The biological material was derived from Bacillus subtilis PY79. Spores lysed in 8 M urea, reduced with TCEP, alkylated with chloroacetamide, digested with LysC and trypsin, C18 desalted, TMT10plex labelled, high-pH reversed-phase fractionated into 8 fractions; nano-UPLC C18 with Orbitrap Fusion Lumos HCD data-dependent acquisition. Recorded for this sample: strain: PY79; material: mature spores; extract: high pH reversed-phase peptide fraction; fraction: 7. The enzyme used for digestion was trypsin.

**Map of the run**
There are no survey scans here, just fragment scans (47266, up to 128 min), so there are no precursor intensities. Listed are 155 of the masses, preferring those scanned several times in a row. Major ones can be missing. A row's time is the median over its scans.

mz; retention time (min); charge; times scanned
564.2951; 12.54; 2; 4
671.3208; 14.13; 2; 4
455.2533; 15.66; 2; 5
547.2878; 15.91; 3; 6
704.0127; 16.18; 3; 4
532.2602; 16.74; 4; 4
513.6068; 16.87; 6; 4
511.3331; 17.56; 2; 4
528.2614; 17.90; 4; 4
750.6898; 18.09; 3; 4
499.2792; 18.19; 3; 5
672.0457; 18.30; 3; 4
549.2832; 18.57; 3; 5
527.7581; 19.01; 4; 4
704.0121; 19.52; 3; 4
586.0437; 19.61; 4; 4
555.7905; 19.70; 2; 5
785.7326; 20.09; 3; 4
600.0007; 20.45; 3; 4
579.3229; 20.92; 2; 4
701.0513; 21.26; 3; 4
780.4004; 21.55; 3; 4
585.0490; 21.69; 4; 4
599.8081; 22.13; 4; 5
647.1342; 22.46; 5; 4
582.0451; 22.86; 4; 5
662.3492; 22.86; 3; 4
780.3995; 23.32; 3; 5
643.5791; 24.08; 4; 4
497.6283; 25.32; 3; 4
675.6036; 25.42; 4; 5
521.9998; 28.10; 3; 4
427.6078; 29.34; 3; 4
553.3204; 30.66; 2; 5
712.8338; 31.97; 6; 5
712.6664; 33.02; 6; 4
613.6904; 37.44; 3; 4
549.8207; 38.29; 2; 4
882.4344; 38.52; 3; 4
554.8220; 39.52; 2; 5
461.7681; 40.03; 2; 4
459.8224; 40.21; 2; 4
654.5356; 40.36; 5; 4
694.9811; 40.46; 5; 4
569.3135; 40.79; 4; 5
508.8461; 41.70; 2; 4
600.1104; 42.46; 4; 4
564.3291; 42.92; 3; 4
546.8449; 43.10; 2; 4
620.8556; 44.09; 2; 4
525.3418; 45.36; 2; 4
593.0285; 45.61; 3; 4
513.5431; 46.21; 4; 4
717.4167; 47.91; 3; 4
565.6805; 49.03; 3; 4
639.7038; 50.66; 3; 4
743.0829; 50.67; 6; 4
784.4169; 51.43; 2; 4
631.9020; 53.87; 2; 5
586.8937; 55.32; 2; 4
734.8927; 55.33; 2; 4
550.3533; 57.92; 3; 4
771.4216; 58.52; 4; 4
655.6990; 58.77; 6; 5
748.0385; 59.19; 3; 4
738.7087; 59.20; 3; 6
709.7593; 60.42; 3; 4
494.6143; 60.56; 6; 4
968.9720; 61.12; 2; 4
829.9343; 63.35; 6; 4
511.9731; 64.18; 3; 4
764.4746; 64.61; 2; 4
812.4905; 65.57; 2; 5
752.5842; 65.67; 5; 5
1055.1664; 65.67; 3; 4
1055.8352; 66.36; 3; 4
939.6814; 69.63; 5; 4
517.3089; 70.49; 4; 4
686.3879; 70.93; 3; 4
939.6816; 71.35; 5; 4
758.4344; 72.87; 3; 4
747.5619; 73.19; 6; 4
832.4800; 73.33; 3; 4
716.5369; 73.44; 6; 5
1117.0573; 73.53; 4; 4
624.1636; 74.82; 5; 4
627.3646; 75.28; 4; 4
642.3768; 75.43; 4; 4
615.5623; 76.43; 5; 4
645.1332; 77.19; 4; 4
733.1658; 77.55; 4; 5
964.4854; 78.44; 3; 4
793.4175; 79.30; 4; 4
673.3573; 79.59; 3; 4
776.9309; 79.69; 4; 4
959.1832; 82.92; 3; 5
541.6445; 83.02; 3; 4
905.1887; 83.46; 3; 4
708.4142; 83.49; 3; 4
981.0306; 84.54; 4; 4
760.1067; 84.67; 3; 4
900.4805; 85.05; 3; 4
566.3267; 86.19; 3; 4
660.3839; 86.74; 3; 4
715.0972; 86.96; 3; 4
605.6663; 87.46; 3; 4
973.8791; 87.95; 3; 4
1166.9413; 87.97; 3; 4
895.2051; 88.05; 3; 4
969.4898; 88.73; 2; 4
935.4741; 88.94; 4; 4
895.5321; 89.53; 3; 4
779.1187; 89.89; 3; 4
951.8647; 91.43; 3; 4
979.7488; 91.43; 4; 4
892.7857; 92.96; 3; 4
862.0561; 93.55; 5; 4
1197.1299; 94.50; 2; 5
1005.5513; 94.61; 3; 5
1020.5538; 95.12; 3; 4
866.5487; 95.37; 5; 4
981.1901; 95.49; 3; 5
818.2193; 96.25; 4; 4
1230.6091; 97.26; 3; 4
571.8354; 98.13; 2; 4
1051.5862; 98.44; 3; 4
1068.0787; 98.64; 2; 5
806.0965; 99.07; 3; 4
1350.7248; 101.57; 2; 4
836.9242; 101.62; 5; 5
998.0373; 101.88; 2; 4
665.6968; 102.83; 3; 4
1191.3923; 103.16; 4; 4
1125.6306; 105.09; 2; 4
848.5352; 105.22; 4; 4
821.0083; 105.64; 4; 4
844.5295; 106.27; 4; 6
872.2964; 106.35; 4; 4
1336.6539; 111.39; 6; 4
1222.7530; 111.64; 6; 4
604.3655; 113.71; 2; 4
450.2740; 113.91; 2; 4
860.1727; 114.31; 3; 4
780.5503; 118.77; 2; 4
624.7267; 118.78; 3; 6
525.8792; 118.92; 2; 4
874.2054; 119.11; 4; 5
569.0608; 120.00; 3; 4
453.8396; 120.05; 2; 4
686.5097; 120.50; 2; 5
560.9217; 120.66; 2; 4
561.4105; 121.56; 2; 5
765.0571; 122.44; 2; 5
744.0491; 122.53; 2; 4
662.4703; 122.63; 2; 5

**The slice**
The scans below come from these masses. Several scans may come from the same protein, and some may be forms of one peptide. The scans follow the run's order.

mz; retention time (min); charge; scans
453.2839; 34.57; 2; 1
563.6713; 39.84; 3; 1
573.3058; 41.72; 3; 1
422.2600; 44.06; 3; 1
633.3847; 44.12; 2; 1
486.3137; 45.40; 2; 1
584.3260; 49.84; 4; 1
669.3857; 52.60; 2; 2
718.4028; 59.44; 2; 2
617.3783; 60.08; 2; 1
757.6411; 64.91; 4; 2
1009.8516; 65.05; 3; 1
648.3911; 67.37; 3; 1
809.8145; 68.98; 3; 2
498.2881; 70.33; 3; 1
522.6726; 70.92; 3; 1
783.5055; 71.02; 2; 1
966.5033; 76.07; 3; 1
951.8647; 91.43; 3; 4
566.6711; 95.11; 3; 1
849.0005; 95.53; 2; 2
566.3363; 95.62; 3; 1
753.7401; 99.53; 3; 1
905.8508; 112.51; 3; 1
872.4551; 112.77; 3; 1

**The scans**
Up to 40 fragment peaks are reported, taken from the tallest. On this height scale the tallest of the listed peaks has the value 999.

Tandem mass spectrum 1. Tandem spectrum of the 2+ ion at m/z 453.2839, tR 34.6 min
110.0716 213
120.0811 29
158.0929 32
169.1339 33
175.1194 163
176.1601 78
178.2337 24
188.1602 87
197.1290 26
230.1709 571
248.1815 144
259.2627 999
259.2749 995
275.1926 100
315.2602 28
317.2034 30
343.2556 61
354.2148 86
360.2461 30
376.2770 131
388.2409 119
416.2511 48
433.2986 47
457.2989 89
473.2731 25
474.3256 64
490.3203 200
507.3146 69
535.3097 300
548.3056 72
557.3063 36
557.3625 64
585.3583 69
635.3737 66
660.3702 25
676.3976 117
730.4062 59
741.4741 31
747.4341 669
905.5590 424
Rank 1: no confident match

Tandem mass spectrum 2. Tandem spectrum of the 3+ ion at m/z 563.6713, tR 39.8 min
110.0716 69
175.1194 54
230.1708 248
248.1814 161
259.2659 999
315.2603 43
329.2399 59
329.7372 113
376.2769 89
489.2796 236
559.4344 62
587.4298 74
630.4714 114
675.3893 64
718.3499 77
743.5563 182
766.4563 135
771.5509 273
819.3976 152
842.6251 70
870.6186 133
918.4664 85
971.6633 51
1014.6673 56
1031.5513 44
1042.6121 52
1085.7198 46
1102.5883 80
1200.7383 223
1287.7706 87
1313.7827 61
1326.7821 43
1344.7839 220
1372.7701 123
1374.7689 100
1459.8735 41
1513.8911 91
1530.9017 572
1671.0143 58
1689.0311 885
Rank 1: (tmt)-K(tmt)ALVTGGDSGIGR (confident, 99%)
Peak annotations: 175.12 [y1], 489.28 [y5], 718.35 [y8], 819.40 [y9], 918.47 [y10], 1031.55 [y11], 1102.59 [y12], 587.43 [b1], 329.74 [b2^2], 771.55 [b3], 870.62 [b4], 971.66 [b5], 1085.72 [b7], 1200.74 [b8], 1287.77 [b9], 1344.78 [b10], 1326.78 [b10-H2O], 559.43 [a1], 630.47 [a2], 743.56 [a3], 842.63 [a4], 230.17 [whole tag]

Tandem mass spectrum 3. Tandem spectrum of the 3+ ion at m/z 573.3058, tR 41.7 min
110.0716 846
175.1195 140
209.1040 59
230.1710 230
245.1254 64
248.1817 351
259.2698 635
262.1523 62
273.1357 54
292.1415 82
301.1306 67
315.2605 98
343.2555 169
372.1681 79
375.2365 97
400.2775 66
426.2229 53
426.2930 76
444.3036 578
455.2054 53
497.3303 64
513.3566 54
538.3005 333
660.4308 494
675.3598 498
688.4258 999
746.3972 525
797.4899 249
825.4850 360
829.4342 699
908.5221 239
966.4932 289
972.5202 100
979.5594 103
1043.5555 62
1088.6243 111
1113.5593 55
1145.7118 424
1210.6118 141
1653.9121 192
Rank 1: (tmt)-LTPFHM(ox)AHYISR (confident, 99%)
Peak annotations: 175.12 [y1], 262.15 [y2], 375.24 [y3], 538.30 [y4], 675.36 [y5], 746.40 [y6], 343.26 [b1], 444.30 [b2], 688.43 [b4], 825.49 [b5], 972.52 [b6], 1043.56 [b7], 245.13 [y2-NH3], 829.43 [y7-CH4SO], 966.49 [y8-CH4SO], 1113.56 [y9-CH4SO], 1210.61 [y10-CH4SO], 426.29 [b2-H2O], 908.52 [b6-CH4SO], 979.56 [b7-CH4SO], 315.26 [a1], 513.36 [a3], 660.43 [a4], 797.49 [a5], 209.10 [int AH], 273.14 [int HY-CO], 301.13 [int HY], 372.17 [int AHY], 110.07 [imm H], 230.17 [whole tag]

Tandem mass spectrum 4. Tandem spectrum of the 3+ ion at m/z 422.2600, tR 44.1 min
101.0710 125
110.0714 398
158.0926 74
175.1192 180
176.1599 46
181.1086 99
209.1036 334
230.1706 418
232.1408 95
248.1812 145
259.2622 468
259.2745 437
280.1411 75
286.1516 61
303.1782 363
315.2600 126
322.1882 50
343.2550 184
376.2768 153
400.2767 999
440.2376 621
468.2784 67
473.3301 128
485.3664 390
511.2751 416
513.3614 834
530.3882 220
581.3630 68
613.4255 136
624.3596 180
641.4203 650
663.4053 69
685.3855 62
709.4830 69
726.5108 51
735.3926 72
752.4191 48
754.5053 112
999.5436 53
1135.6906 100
Rank 1: (tmt)-IGIQLAHAGR (confident, 99%)
Peak annotations: 175.12 [y1], 232.14 [y2], 303.18 [y3], 440.24 [y4], 511.28 [y5], 624.36 [y6], 752.42 [y7], 343.26 [b1], 400.28 [b2], 513.36 [b3], 641.42 [b4], 754.51 [b5], 158.09 [y1-NH3], 286.15 [y3-NH3], 735.39 [y7-NH3], 315.26 [a1], 485.37 [a3], 613.43 [a4], 726.51 [a5], 181.11 [int AH-CO], 209.10 [int AH], 280.14 [int AHA], 322.19 [int LAH], 101.07 [imm Q], 110.07 [imm H], 230.17 [whole tag]

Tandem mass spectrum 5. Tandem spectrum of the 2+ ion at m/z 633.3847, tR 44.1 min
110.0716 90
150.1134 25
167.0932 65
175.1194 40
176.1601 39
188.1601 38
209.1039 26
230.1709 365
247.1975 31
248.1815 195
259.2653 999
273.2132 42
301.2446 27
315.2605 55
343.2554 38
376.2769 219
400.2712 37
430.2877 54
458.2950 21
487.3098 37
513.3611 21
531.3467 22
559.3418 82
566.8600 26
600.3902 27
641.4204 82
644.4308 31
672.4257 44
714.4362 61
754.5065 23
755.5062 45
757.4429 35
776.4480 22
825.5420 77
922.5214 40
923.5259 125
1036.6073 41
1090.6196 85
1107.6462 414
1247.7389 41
Rank 1: (tmt)-IGIQLAHAGR via the M+1 peak (fairly confident, 85%) / something else (doubtful, 15%)
Peak annotations: 175.12 [y1], 922.52 [y9], 343.26 [b1], 513.36 [b3], 641.42 [b4], 754.51 [b5], 825.54 [b6], 315.26 [a1], 110.07 [imm H], 230.17 [whole tag], 755.51 [b5 M+1], 923.53 [y9 M+1]

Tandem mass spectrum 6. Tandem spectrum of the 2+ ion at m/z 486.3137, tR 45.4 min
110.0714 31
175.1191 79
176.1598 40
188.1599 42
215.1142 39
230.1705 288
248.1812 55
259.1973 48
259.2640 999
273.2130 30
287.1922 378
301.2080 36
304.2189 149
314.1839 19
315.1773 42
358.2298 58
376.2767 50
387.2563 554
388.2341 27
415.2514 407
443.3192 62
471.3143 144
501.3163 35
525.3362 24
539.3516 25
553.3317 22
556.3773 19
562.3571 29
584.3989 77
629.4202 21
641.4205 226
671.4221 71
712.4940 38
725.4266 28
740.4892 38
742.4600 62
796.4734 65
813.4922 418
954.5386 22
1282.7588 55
Rank 1: (tmt)-AGILGVGR (confident, 99%)
Peak annotations: 175.12 [y1], 388.23 [y4], 501.32 [y5], 671.42 [y7], 301.21 [b1], 358.23 [b2], 471.31 [b3], 584.40 [b4], 641.42 [b5], 740.49 [b6], 215.11 [y2-NH3], 314.18 [y3-NH3], 273.21 [a1], 443.32 [a3], 712.49 [a6], 230.17 [whole tag]

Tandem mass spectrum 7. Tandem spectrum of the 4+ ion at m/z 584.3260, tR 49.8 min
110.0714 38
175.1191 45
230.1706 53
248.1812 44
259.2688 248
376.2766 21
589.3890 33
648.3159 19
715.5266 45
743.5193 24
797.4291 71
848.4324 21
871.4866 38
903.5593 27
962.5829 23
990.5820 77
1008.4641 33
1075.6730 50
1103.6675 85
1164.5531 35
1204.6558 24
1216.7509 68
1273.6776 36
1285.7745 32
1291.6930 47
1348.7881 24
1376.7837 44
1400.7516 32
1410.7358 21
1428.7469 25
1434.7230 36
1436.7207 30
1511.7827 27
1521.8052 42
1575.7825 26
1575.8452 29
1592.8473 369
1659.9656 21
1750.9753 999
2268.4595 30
Rank 1: (tmt)-RIAADDVFSSHM(ox)AVAAAK(tmt) (fairly confident, 90%)
Peak annotations: 376.28 [y1], 589.39 [y4], 871.49 [b6], 1204.66 [b9], 1291.69 [b10], 1428.75 [b11], 1575.78 [b12], 1273.68 [b10-H2O], 1410.74 [b11-H2O], 1511.78 [b12-CH4SO], 1400.75 [a11], 110.07 [imm H], 230.17 [whole tag]

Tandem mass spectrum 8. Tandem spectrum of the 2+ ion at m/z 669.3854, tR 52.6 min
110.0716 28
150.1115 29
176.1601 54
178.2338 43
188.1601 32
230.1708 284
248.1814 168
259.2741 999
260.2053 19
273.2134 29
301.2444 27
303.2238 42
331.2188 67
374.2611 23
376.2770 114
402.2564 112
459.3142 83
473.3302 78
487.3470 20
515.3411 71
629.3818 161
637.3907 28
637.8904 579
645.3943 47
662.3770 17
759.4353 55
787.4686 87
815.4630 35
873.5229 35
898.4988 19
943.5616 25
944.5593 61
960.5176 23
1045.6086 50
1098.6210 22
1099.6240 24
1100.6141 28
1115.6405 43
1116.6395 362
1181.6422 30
Rank 1: (tmt)-TALNWM(ox)K(tmt) (confident, 99%)
Peak annotations: 376.28 [y1], 331.22 [b1], 402.26 [b2], 515.34 [b3], 629.38 [b4], 815.46 [b5], 459.31 [y2-CH4SO], 645.39 [y3-CH4SO], 759.44 [y4-CH4SO], 943.56 [y6-CH4SO], 898.50 [b6-CH4SO], 303.22 [a1], 374.26 [a2], 487.35 [a3], 787.47 [a5], 637.39 [precursor-CH4SO^2], 230.17 [whole tag]

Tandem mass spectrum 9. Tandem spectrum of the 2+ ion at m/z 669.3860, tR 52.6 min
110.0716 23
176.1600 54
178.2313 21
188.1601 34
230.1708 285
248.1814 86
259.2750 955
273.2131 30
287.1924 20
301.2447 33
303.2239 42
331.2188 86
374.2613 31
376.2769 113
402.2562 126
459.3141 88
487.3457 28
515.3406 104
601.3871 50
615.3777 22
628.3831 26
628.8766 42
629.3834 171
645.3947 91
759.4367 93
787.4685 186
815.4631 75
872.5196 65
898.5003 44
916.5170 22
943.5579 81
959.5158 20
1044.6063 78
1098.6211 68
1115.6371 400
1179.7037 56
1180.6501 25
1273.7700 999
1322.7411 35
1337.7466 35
Same precursor as scan 8 and at about the same time. Recurring here: scan 8's b1, b2, b3, b4, b5 and y1.
Rank 1: (tmt)-TALNWM(ox)K(tmt) (confident, 99%)
Peak annotations: 376.28 [y1], 331.22 [b1], 402.26 [b2], 515.34 [b3], 629.38 [b4], 815.46 [b5], 459.31 [y2-CH4SO], 645.39 [y3-CH4SO], 759.44 [y4-CH4SO], 872.52 [y5-CH4SO], 943.56 [y6-CH4SO], 898.50 [b6-CH4SO], 303.22 [a1], 374.26 [a2], 487.35 [a3], 601.39 [a4], 787.47 [a5], 230.17 [whole tag]

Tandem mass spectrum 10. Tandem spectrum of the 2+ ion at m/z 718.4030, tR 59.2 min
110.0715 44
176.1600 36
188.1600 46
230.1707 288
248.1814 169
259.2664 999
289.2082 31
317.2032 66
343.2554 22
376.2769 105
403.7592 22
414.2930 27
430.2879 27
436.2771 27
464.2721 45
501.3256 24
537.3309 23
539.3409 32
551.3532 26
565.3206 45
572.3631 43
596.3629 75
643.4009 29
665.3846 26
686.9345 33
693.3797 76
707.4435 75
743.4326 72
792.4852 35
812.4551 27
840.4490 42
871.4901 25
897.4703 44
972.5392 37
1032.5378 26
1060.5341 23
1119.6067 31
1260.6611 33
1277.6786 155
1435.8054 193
Rank 1: (tmt)-SFTQFGYK(tmt) (confident, 99%)
Peak annotations: 376.28 [y1], 539.34 [y2], 596.36 [y3], 743.43 [y4], 871.49 [y5], 972.54 [y6], 1119.61 [y7], 317.20 [b1], 464.27 [b2], 565.32 [b3], 693.38 [b4], 840.45 [b5], 897.47 [b6], 1060.53 [b7], 289.21 [a1], 436.28 [a2], 537.33 [a3], 665.38 [a4], 812.46 [a5], 1032.54 [a7], 1435.81 [precursor], 230.17 [whole tag]

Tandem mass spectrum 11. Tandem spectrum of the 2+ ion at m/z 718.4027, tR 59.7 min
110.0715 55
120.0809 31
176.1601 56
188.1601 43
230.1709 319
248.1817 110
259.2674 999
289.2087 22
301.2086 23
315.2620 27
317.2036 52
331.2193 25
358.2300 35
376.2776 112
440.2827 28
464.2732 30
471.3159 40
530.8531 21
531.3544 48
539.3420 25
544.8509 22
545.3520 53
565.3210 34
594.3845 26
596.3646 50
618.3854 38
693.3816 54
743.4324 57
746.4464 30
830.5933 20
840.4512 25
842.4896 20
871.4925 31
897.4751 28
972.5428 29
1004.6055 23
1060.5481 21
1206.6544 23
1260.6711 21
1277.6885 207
Same precursor as scan 10 and at about the same time. Shared peaks include that scan's b5, b6, y1, y2, y3, y4, y5 and y6.
Rank 1: (tmt)-SFTQFGYK(tmt) (confident, 99%)
Peak annotations: 376.28 [y1], 539.34 [y2], 596.36 [y3], 743.43 [y4], 871.49 [y5], 972.54 [y6], 317.20 [b1], 464.27 [b2], 565.32 [b3], 693.38 [b4], 840.45 [b5], 897.48 [b6], 289.21 [a1], 120.08 [imm F], 230.17 [whole tag]

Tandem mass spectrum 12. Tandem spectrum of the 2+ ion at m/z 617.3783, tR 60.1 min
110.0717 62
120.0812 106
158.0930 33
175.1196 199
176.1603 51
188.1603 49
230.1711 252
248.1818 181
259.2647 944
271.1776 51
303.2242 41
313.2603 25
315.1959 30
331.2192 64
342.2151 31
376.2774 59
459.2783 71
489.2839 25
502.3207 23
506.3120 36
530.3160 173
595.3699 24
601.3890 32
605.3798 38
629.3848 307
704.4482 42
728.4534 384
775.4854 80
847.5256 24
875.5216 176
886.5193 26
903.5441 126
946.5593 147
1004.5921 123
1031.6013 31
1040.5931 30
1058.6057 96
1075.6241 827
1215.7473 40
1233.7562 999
Rank 1: (tmt)-TQAVVFAIR (confident, 99%)
Peak annotations: 175.12 [y1], 506.31 [y4], 605.38 [y5], 704.45 [y6], 775.49 [y7], 903.54 [y8], 331.22 [b1], 459.28 [b2], 530.32 [b3], 629.38 [b4], 728.45 [b5], 875.52 [b6], 946.56 [b7], 158.09 [y1-NH3], 271.18 [y2-NH3], 342.22 [y3-NH3], 489.28 [y4-NH3], 886.52 [y8-NH3], 303.22 [a1], 502.32 [a3], 601.39 [a4], 847.53 [a6], 1233.76 [precursor], 120.08 [imm F], 230.17 [whole tag]

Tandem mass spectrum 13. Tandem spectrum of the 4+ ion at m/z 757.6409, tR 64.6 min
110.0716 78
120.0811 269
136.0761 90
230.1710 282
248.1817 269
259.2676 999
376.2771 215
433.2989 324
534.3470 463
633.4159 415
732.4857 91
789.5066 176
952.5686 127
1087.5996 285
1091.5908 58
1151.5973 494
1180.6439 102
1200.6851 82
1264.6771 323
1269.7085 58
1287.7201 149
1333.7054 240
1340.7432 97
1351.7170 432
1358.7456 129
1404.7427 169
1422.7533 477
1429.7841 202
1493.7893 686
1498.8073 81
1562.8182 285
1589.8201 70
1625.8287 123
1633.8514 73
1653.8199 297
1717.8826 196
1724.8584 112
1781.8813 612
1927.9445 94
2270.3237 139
Rank 1: (tmt)-K(tmt)AC(cam)AM(ox)DISAAC(cam)AGFM(ox)YGVVTGK(tmt) (confident, 99%)
Peak annotations: 376.28 [y1], 433.30 [y2], 534.35 [y3], 633.42 [y4], 732.49 [y5], 789.51 [y6], 952.57 [y7], 1151.60 [b6], 1264.68 [b7], 1351.72 [b8], 1422.75 [b9], 1493.79 [b10], 1653.82 [b11], 1724.86 [b12], 1781.88 [b13], 1087.60 [b6-CH4SO], 1200.69 [b7-CH4SO], 1287.72 [b8-CH4SO], 1333.71 [b8-H2O], 1404.74 [b9-H2O], 1429.78 [b10-CH4SO], 1589.82 [b11-CH4SO], 1717.88 [b13-CH4SO], 1625.83 [a11], 120.08 [imm F], 136.08 [imm Y], 230.17 [whole tag]

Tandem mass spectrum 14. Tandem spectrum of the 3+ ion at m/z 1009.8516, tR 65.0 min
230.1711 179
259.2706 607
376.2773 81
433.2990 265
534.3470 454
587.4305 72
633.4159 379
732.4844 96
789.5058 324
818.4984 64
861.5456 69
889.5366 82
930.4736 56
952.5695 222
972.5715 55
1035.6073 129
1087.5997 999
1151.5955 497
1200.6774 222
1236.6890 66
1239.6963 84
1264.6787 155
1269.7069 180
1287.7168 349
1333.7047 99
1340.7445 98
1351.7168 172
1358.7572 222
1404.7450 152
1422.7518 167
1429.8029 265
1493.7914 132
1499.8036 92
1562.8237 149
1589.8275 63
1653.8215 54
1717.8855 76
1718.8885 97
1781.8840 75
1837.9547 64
Same neutral mass as scan 13, in a different charge state and at about the same time. The peaks in common include scan 13's b13, y1, y2, y3, y4, y5, y6 and y7.
Rank 1: (tmt)-K(tmt)AC(cam)AM(ox)DISAAC(cam)AGFM(ox)YGVVTGK(tmt) (confident, 99%)
Peak annotations: 376.28 [y1], 433.30 [y2], 534.35 [y3], 633.42 [y4], 732.48 [y5], 789.51 [y6], 952.57 [y7], 587.43 [b1], 818.50 [b3], 889.54 [b4], 1151.60 [b6], 1264.68 [b7], 1351.72 [b8], 1422.75 [b9], 1493.79 [b10], 1653.82 [b11], 1781.88 [b13], 1035.61 [y8-CH4SO], 1239.70 [y10-CH4SO], 930.47 [y16-NH3^2], 972.57 [b5-CH4SO], 1087.60 [b6-CH4SO], 1287.72 [b8-CH4SO], 1333.70 [b8-H2O], 1358.76 [b9-CH4SO], 1404.75 [b9-H2O], 1589.83 [b11-CH4SO], 1717.89 [b13-CH4SO], 861.55 [a4], 1236.69 [a7], 230.17 [whole tag], 1718.89 [b13-CH4SO M+1]

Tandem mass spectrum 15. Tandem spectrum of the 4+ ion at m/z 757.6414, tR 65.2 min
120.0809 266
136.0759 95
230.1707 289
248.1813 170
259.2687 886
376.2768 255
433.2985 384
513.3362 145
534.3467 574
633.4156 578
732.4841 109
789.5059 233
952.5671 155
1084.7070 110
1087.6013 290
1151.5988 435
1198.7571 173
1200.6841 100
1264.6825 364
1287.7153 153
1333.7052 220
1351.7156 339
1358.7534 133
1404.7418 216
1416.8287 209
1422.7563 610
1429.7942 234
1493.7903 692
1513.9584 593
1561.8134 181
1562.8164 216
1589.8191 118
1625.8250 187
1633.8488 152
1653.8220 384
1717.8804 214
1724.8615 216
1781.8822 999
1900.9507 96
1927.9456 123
Same precursor as scan 13. The peaks in common include scan 13's b13, y1, y2, y3, y4, y5, y6 and y7.
Rank 1: (tmt)-K(tmt)AC(cam)AM(ox)DISAAC(cam)AGFM(ox)YGVVTGK(tmt) (confident, 99%)
Peak annotations: 376.28 [y1], 433.30 [y2], 534.35 [y3], 633.42 [y4], 732.48 [y5], 789.51 [y6], 952.57 [y7], 1151.60 [b6], 1264.68 [b7], 1351.72 [b8], 1422.76 [b9], 1493.79 [b10], 1653.82 [b11], 1724.86 [b12], 1781.88 [b13], 1087.60 [b6-CH4SO], 1200.68 [b7-CH4SO], 1287.72 [b8-CH4SO], 1333.71 [b8-H2O], 1358.75 [b9-CH4SO], 1404.74 [b9-H2O], 1429.79 [b10-CH4SO], 1589.82 [b11-CH4SO], 1717.88 [b13-CH4SO], 1625.83 [a11], 120.08 [imm F], 136.08 [imm Y], 230.17 [whole tag]

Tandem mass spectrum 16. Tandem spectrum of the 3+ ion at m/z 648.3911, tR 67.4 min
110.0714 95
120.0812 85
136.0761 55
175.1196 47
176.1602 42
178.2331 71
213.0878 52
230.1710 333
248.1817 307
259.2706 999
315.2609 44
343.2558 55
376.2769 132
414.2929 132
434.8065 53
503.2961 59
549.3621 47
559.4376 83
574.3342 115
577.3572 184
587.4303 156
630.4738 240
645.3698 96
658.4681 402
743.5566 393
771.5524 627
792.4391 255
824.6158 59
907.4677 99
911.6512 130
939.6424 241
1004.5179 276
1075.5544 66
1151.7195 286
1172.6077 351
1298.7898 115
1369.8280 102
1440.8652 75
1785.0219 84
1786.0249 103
Rank 1: (tmt)-K(tmt)ALPAPDFAAAVTGR (fairly confident, 90%)
Peak annotations: 175.12 [y1], 503.30 [y5], 574.33 [y6], 645.37 [y7], 792.44 [y8], 907.47 [y9], 1004.52 [y10], 1075.55 [y11], 1172.61 [y12], 587.43 [b1], 658.47 [b2], 771.55 [b3], 434.81 [b4^2], 939.64 [b5], 1151.72 [b7], 1298.79 [b8], 1369.83 [b9], 1440.87 [b10], 559.44 [a1], 630.47 [a2], 743.56 [a3], 911.65 [a5], 213.09 [int PD], 120.08 [imm F], 230.17 [whole tag]

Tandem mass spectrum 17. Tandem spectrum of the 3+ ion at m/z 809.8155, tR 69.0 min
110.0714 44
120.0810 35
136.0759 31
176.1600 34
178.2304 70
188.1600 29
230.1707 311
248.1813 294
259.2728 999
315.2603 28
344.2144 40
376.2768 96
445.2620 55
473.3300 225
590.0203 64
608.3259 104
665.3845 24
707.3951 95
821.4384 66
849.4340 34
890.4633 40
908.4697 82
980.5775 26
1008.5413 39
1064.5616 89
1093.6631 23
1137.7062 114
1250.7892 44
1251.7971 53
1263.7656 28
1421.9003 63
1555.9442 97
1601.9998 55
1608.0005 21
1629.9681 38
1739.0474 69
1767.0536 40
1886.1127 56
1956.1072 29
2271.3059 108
Rank 1: (tmt)-NTYVNSVGILGSYK(tmt)PK(tmt) (confident, 99%)
Peak annotations: 376.28 [y1], 473.33 [y2], 1137.71 [y6], 1250.79 [y7], 344.21 [b1], 445.26 [b2], 608.33 [b3], 707.40 [b4], 821.44 [b5], 908.47 [b6], 1064.56 [b8], 890.46 [b6-H2O], 665.38 [int GSYK(tmt)], 136.08 [imm Y], 230.17 [whole tag], 1251.80 [y7 M+1]

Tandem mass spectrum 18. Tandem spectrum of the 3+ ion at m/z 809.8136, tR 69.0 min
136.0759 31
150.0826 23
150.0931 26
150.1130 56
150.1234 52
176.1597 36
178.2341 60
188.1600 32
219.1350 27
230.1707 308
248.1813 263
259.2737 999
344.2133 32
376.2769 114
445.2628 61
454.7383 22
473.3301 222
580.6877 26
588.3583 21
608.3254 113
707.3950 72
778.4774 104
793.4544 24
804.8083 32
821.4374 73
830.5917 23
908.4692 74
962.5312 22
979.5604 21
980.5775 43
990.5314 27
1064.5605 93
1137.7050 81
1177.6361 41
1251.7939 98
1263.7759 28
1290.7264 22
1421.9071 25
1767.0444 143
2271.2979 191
Same precursor as scan 17 and at about the same time. Recurring here: scan 17's b3, b4, b5, b6, b8, y1, y2 and y6.
Rank 1: (tmt)-NTYVNSVGILGSYK(tmt)PK(tmt) (confident, 99%)
Peak annotations: 376.28 [y1], 473.33 [y2], 830.59 [y3], 1137.71 [y6], 344.21 [b1], 445.26 [b2], 608.33 [b3], 707.40 [b4], 821.44 [b5], 908.47 [b6], 1064.56 [b8], 1177.64 [b9], 1290.73 [b10], 136.08 [imm Y], 230.17 [whole tag]

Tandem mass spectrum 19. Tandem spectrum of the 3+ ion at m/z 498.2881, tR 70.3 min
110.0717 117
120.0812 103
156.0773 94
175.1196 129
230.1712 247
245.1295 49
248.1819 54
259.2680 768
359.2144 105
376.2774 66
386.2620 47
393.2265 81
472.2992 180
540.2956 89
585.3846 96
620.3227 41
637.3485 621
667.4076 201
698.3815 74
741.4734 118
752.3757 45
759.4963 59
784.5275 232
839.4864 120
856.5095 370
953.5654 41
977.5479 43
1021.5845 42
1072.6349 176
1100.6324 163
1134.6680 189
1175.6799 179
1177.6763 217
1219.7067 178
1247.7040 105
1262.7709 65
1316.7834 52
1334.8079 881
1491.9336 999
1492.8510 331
Rank 1: (tmt)-ELLRDPFFAR (confident, 99%)
Peak annotations: 175.12 [y1], 393.23 [y3], 540.30 [y4], 637.35 [y5], 752.38 [y6], 359.21 [b1], 472.30 [b2], 585.38 [b3], 856.51 [b5], 953.57 [b6], 1100.63 [b7], 1247.70 [b8], 620.32 [y5-NH3], 839.49 [b5-NH3], 1072.63 [a7], 1219.71 [a8], 1492.85 [precursor], 120.08 [imm F], 230.17 [whole tag]

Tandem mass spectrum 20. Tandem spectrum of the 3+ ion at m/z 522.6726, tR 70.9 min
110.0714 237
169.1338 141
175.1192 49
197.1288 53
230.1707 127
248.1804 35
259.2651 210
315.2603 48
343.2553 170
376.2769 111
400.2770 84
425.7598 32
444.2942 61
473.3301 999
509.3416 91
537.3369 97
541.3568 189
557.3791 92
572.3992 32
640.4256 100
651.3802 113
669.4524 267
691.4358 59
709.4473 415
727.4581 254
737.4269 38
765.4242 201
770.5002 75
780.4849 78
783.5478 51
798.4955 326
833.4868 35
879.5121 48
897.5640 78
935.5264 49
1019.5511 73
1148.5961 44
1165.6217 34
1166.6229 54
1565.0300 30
Rank 1: (tmt)-LPTVSAVPVPK(tmt) (confident, 99%)
Peak annotations: 376.28 [y1], 473.33 [y2], 572.40 [y3], 669.45 [y4], 343.26 [b1], 541.36 [b3], 640.43 [b4], 727.46 [b5], 798.50 [b6], 897.56 [b7], 709.45 [b5-H2O], 780.48 [b6-H2O], 315.26 [a1], 770.50 [a6], 169.13 [int VP-CO], 197.13 [int VP], 230.17 [whole tag]
Further peaks fit a co-eluting peptide: (tmt)-LGHNNIGTEHILLGLVR (4+, m/z 522.06): 175.12 [y1], 400.28 [b2], 444.29 [y4], 537.34 [b3], 557.38 [y5], 651.38 [b4], 765.42 [b5], 783.55 [y7], 935.53 [b7], 1165.62 [b9]

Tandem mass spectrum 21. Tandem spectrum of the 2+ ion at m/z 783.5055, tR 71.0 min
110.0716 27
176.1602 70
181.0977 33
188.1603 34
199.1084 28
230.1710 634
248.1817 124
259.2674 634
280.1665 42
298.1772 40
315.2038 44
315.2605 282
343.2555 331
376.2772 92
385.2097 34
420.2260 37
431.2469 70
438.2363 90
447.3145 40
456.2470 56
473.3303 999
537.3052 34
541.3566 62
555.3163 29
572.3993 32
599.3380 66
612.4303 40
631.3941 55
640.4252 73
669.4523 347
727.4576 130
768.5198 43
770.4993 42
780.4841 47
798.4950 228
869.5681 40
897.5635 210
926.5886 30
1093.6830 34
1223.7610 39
The same neutral mass as scan 20, in a different charge state and at about the same time. The peaks in common include that scan's b4, b5, b6, b7, y1, y2, y3 and y4.
Rank 1: (tmt)-LPTVSAVPVPK(tmt) (confident, 99%)
Peak annotations: 376.28 [y1], 473.33 [y2], 572.40 [y3], 669.45 [y4], 768.52 [y5], 926.59 [y7], 1223.76 [y10], 343.26 [b1], 541.36 [b3], 640.43 [b4], 727.46 [b5], 798.50 [b6], 897.56 [b7], 1093.68 [b9], 780.48 [b6-H2O], 315.26 [a1], 612.43 [a4], 770.50 [a6], 869.57 [a7], 181.10 [int PT-H2O], 199.11 [int PT], 280.17 [int PTV-H2O], 298.18 [int PTV], 385.21 [int PTVS], 456.25 [int PTVSA], 555.32 [int PTVSAV], 230.17 [whole tag]

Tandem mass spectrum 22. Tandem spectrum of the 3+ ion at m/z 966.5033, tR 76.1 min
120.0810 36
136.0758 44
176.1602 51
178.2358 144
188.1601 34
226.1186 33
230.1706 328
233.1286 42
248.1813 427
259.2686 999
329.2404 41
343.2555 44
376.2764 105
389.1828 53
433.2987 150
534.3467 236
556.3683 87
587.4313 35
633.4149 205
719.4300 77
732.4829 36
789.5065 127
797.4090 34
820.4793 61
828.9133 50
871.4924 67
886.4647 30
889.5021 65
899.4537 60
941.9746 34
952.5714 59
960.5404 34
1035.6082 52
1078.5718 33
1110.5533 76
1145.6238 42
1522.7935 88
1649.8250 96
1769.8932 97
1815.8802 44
Relative to scan 14, the neutral mass is about 130.04 Da lighter. Recurring here: scan 14's b1, y1, y2, y3, y4, y5, y6 and y7.
Rank 1: (tmt)-K(tmt)ACAMDISAACAGFM(ox)YGVVTGK(tmt) (tentative, 55%) / (tmt)-K(tmt)ACAM(ox)DISAACAGFMYGVVTGK(tmt) (doubtful, 35%)
The fragments leave the site open.
Peak annotations, assuming the first: 376.28 [y1], 433.30 [y2], 534.35 [y3], 633.41 [y4], 732.48 [y5], 789.51 [y6], 952.57 [y7], 587.43 [b1], 1078.57 [b6], 1035.61 [y8-CH4SO], 120.08 [imm F], 136.08 [imm Y], 230.17 [whole tag]

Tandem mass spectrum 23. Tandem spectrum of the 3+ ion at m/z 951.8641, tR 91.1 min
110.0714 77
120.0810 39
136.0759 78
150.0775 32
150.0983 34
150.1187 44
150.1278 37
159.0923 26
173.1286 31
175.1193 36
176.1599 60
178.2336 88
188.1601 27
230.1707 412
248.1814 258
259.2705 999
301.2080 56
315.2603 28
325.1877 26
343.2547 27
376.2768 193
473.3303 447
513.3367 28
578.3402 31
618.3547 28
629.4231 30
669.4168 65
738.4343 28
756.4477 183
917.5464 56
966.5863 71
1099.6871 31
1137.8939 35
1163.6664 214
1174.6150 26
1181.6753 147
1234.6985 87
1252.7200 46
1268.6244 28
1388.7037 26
Rank 1: (tmt)-TQPLSPLNTAYVIYTSGSTGVPK(tmt) via the M+1 peak (fairly confident, 90%)
Peak annotations: 376.28 [y1], 473.33 [y2], 629.42 [y4], 669.42 [b4], 756.45 [b5], 966.59 [b7], 1181.68 [b9], 1252.72 [b10], 738.43 [b5-H2O], 1163.67 [b9-H2O], 1234.70 [b10-H2O], 325.19 [int PLN], 136.08 [imm Y], 230.17 [whole tag]

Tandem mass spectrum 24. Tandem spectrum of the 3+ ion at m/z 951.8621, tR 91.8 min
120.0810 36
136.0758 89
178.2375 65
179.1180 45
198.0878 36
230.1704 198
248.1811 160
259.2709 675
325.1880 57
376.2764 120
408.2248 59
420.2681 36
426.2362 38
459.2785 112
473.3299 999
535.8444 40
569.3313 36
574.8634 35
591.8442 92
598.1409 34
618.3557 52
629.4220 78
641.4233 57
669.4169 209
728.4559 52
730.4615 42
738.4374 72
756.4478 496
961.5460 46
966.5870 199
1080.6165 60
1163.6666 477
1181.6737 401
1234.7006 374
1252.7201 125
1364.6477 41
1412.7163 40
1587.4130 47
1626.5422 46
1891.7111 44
Rank 1: (tmt)-TQPLSPLNTAYVIYTSGSTGVPK(tmt) via the M+1 peak (confident, 99%)
Peak annotations: 376.28 [y1], 473.33 [y2], 629.42 [y4], 730.46 [y5], 961.55 [y8], 459.28 [b2], 669.42 [b4], 756.45 [b5], 966.59 [b7], 1080.62 [b8], 1181.67 [b9], 1252.72 [b10], 738.44 [b5-H2O], 1163.67 [b9-H2O], 1234.70 [b10-H2O], 641.42 [a4], 728.46 [a5], 325.19 [int PLN], 426.24 [int QPLS], 136.08 [imm Y], 230.17 [whole tag]

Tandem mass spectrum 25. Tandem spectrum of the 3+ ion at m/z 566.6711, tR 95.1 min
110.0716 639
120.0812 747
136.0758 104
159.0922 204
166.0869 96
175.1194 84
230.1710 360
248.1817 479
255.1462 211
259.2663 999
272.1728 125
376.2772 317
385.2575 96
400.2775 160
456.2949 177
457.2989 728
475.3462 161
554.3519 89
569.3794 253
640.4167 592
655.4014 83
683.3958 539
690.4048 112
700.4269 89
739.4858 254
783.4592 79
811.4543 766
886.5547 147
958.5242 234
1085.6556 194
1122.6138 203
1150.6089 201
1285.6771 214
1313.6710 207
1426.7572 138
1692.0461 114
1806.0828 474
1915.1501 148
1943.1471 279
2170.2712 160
Rank 1: (tmt)-GIGPEQFVALALPR via the M+1 peak (confident, 99%)
Peak annotations: 175.12 [y1], 272.17 [y2], 385.26 [y3], 456.29 [y4], 569.38 [y5], 640.42 [y6], 739.49 [y7], 886.55 [y8], 400.28 [b2], 457.30 [b3], 554.35 [b4], 683.40 [b5], 811.45 [b6], 958.52 [b7], 255.15 [y2-NH3], 655.40 [a5], 783.46 [a6], 120.08 [imm F], 230.17 [whole tag]

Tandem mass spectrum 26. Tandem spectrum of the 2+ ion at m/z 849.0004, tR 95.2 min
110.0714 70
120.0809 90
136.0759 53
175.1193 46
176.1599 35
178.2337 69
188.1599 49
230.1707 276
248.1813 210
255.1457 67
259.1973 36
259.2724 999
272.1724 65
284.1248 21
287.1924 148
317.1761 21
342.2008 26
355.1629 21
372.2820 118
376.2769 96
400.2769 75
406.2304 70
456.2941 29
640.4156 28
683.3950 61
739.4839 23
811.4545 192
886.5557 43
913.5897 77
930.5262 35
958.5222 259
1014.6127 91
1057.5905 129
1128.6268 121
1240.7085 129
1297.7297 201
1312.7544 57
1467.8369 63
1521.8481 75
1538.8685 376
Rank 1: (tmt)-GIGPEQFVALALPR (confident, 99%)
Peak annotations: 175.12 [y1], 272.17 [y2], 456.29 [y4], 640.42 [y6], 739.48 [y7], 886.56 [y8], 1014.61 [y9], 1240.71 [y11], 1297.73 [y12], 287.19 [b1], 400.28 [b2], 683.40 [b5], 811.45 [b6], 958.52 [b7], 1057.59 [b8], 1128.63 [b9], 1312.75 [b11], 255.15 [y2-NH3], 259.20 [a1], 372.28 [a2], 930.53 [a7], 284.12 [int GPE], 355.16 [int PEQ], 120.08 [imm F], 230.17 [whole tag]

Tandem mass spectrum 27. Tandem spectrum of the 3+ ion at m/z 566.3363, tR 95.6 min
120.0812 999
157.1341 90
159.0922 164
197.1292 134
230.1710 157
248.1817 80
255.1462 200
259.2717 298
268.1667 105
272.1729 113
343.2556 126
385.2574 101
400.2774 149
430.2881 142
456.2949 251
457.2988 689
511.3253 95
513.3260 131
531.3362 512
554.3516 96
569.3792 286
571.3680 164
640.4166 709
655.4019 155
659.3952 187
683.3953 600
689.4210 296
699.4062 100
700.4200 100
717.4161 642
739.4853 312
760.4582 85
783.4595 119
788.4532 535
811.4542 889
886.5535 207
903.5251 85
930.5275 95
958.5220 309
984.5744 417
Same neutral mass as scan 26, in a different charge state and at about the same time. Shared peaks include scan 26's b5, b6, b7, y2, y4, y6, y7 and y8.
Rank 1: (tmt)-GIGPEQFVALALPR (confident, 99%)
Peak annotations: 272.17 [y2], 385.26 [y3], 456.29 [y4], 569.38 [y5], 640.42 [y6], 739.49 [y7], 886.55 [y8], 400.28 [b2], 457.30 [b3], 554.35 [b4], 683.40 [b5], 811.45 [b6], 958.52 [b7], 255.15 [y2-NH3], 655.40 [a5], 783.46 [a6], 930.53 [a7], 268.17 [int IGP], 120.08 [imm F], 230.17 [whole tag]

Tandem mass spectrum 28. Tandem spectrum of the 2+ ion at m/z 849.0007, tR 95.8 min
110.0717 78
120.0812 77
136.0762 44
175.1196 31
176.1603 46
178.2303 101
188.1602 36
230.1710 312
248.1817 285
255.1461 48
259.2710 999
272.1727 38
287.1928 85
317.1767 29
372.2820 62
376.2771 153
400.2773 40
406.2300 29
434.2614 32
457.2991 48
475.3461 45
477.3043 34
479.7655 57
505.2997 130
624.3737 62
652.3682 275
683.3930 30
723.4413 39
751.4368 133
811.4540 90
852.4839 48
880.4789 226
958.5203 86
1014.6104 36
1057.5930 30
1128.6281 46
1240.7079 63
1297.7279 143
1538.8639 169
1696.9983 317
Same neutral mass as scan 27, at another charge and at about the same time. The peaks in common include scan 27's b2, b3, b5, b6, b7 and y2.
Rank 1: (tmt)-GIGPEQFVALALPR (confident, 99%)
Peak annotations: 175.12 [y1], 272.17 [y2], 1014.61 [y9], 1240.71 [y11], 1297.73 [y12], 287.19 [b1], 400.28 [b2], 457.30 [b3], 683.39 [b5], 811.45 [b6], 958.52 [b7], 1057.59 [b8], 1128.63 [b9], 255.15 [y2-NH3], 372.28 [a2], 1697.00 [precursor], 120.08 [imm F], 230.17 [whole tag]

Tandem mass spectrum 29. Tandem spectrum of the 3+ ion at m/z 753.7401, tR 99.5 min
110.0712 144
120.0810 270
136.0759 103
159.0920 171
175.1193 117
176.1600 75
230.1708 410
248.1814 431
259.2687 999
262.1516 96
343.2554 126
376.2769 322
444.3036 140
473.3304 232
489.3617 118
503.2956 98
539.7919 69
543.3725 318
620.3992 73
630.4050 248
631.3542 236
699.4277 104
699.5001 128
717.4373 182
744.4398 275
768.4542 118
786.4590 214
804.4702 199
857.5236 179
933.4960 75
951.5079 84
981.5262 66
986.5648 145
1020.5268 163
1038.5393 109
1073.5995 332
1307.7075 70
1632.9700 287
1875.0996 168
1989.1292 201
Rank 1: (tmt)-LTVSSSM(ox)SFSELIQQISR via the M+1 peak (confident, 99%)
Peak annotations: 175.12 [y1], 262.15 [y2], 503.30 [y4], 631.35 [y5], 744.44 [y6], 857.52 [y7], 986.56 [y8], 1073.60 [y9], 1307.71 [y11], 343.26 [b1], 444.30 [b2], 543.37 [b3], 630.41 [b4], 717.44 [b5], 804.47 [b6], 951.51 [b7], 1038.54 [b8], 699.43 [b5-H2O], 786.46 [b6-H2O], 933.50 [b7-H2O], 1020.53 [b8-H2O], 120.08 [imm F], 230.17 [whole tag]

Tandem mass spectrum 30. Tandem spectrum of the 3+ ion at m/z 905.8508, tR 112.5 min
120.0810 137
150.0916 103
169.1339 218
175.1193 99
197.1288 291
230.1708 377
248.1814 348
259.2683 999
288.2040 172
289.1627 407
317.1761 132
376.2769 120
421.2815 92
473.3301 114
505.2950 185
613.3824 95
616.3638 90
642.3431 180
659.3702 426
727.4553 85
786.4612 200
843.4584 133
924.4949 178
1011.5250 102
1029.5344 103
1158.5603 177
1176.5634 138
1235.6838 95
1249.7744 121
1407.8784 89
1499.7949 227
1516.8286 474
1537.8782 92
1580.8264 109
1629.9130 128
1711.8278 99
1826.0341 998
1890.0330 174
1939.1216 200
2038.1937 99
Rank 1: unassigned

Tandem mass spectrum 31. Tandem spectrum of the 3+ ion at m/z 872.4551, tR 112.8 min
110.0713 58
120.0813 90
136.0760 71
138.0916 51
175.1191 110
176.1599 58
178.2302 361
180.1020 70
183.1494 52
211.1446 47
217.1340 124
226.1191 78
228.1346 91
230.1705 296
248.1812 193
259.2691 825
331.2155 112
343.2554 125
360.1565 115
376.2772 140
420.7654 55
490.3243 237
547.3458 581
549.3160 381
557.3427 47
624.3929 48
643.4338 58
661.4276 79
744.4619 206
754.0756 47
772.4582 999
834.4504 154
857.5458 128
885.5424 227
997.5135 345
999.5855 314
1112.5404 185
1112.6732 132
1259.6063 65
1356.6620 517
Rank 1: (tmt)-LFGPQINLM(ox)PFDYGLDFAGVR (confident, 99%)
Peak annotations: 175.12 [y1], 549.32 [y5], 834.45 [y8], 997.51 [y9], 1112.54 [y10], 1259.61 [y11], 1356.66 [y12], 343.26 [b1], 490.32 [b2], 547.35 [b3], 772.46 [b5], 885.54 [b6], 999.59 [b7], 1112.67 [b8], 744.46 [a5], 857.55 [a6], 226.12 [int PQ], 228.13 [int IN], 360.16 [int PFD], 120.08 [imm F], 136.08 [imm Y], 230.17 [whole tag]

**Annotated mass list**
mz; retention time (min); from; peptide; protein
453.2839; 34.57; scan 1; unknown; -
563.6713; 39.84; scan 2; (tmt)-K(tmt)ALVTGGDSGIGR; yhxD
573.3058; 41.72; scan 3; (tmt)-LTPFHM(ox)AHYISR; namA
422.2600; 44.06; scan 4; (tmt)-IGIQLAHAGR; namA
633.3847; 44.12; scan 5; (tmt)-IGIQLAHAGR via the M+1 peak; namA
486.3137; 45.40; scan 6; (tmt)-AGILGVGR; fabHA
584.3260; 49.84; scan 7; (tmt)-RIAADDVFSSHM(ox)AVAAAK(tmt); fabHA
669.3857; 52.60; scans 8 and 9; (tmt)-TALNWM(ox)K(tmt); dhbF
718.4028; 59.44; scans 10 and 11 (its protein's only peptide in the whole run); (tmt)-SFTQFGYK(tmt); yhgD (rests on one peptide)
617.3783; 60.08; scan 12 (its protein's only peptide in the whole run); (tmt)-TQAVVFAIR; yxjL (rests on one peptide)
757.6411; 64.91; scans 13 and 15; (tmt)-K(tmt)AC(cam)AM(ox)DISAAC(cam)AGFM(ox)YGVVTGK(tmt); fabHA
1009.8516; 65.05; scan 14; (tmt)-K(tmt)AC(cam)AM(ox)DISAAC(cam)AGFM(ox)YGVVTGK(tmt); fabHA
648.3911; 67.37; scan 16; (tmt)-K(tmt)ALPAPDFAAAVTGR; dhbF
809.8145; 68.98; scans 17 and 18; (tmt)-NTYVNSVGILGSYK(tmt)PK(tmt); dhbF
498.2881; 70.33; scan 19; (tmt)-ELLRDPFFAR; namA
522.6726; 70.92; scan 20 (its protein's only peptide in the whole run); (tmt)-LPTVSAVPVPK(tmt); ywlG (rests on one peptide)
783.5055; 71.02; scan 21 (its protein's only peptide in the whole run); (tmt)-LPTVSAVPVPK(tmt); ywlG (rests on one peptide)
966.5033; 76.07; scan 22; (tmt)-K(tmt)ACAMDISAACAGFM(ox)YGVVTGK(tmt) (site uncertain); fabHA
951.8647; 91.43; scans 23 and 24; (tmt)-TQPLSPLNTAYVIYTSGSTGVPK(tmt) via the M+1 peak; dhbF
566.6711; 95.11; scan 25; (tmt)-GIGPEQFVALALPR via the M+1 peak; dhbF
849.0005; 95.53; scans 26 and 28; (tmt)-GIGPEQFVALALPR; dhbF
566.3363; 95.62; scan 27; (tmt)-GIGPEQFVALALPR; dhbF
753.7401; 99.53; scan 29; (tmt)-LTVSSSM(ox)SFSELIQQISR via the M+1 peak; dhbF
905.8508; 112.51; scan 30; unknown; -
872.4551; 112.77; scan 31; (tmt)-LFGPQINLM(ox)PFDYGLDFAGVR; dhbF

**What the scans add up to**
- Scans 3, 4, 5 and 19: 3 peptides of NADPH dehydrogenase (namA, P54550). These scans cover residues 37-48, 99-108 and 309-318 of its 338 residues.
- Scans 6, 7, 13, 14, 15 and 22: 3 peptides of Beta-ketoacyl-[acyl-carrier-protein] synthase III 1 (fabHA, O34746). These scans cover residues 3-10, 43-60 and 102-123 of its 312 residues.
- Scans 8, 9, 16, 17, 18, 23, 24, 25, 26, 27, 28, 29 and 31: 7 peptides of Dimodular nonribosomal peptide synthase (dhbF, P45745). These scans cover residues 99-105, 299-316, 345-365, 504-517, 1659-1681, 2021-2035 and 2295-2310 of its 2378 residues.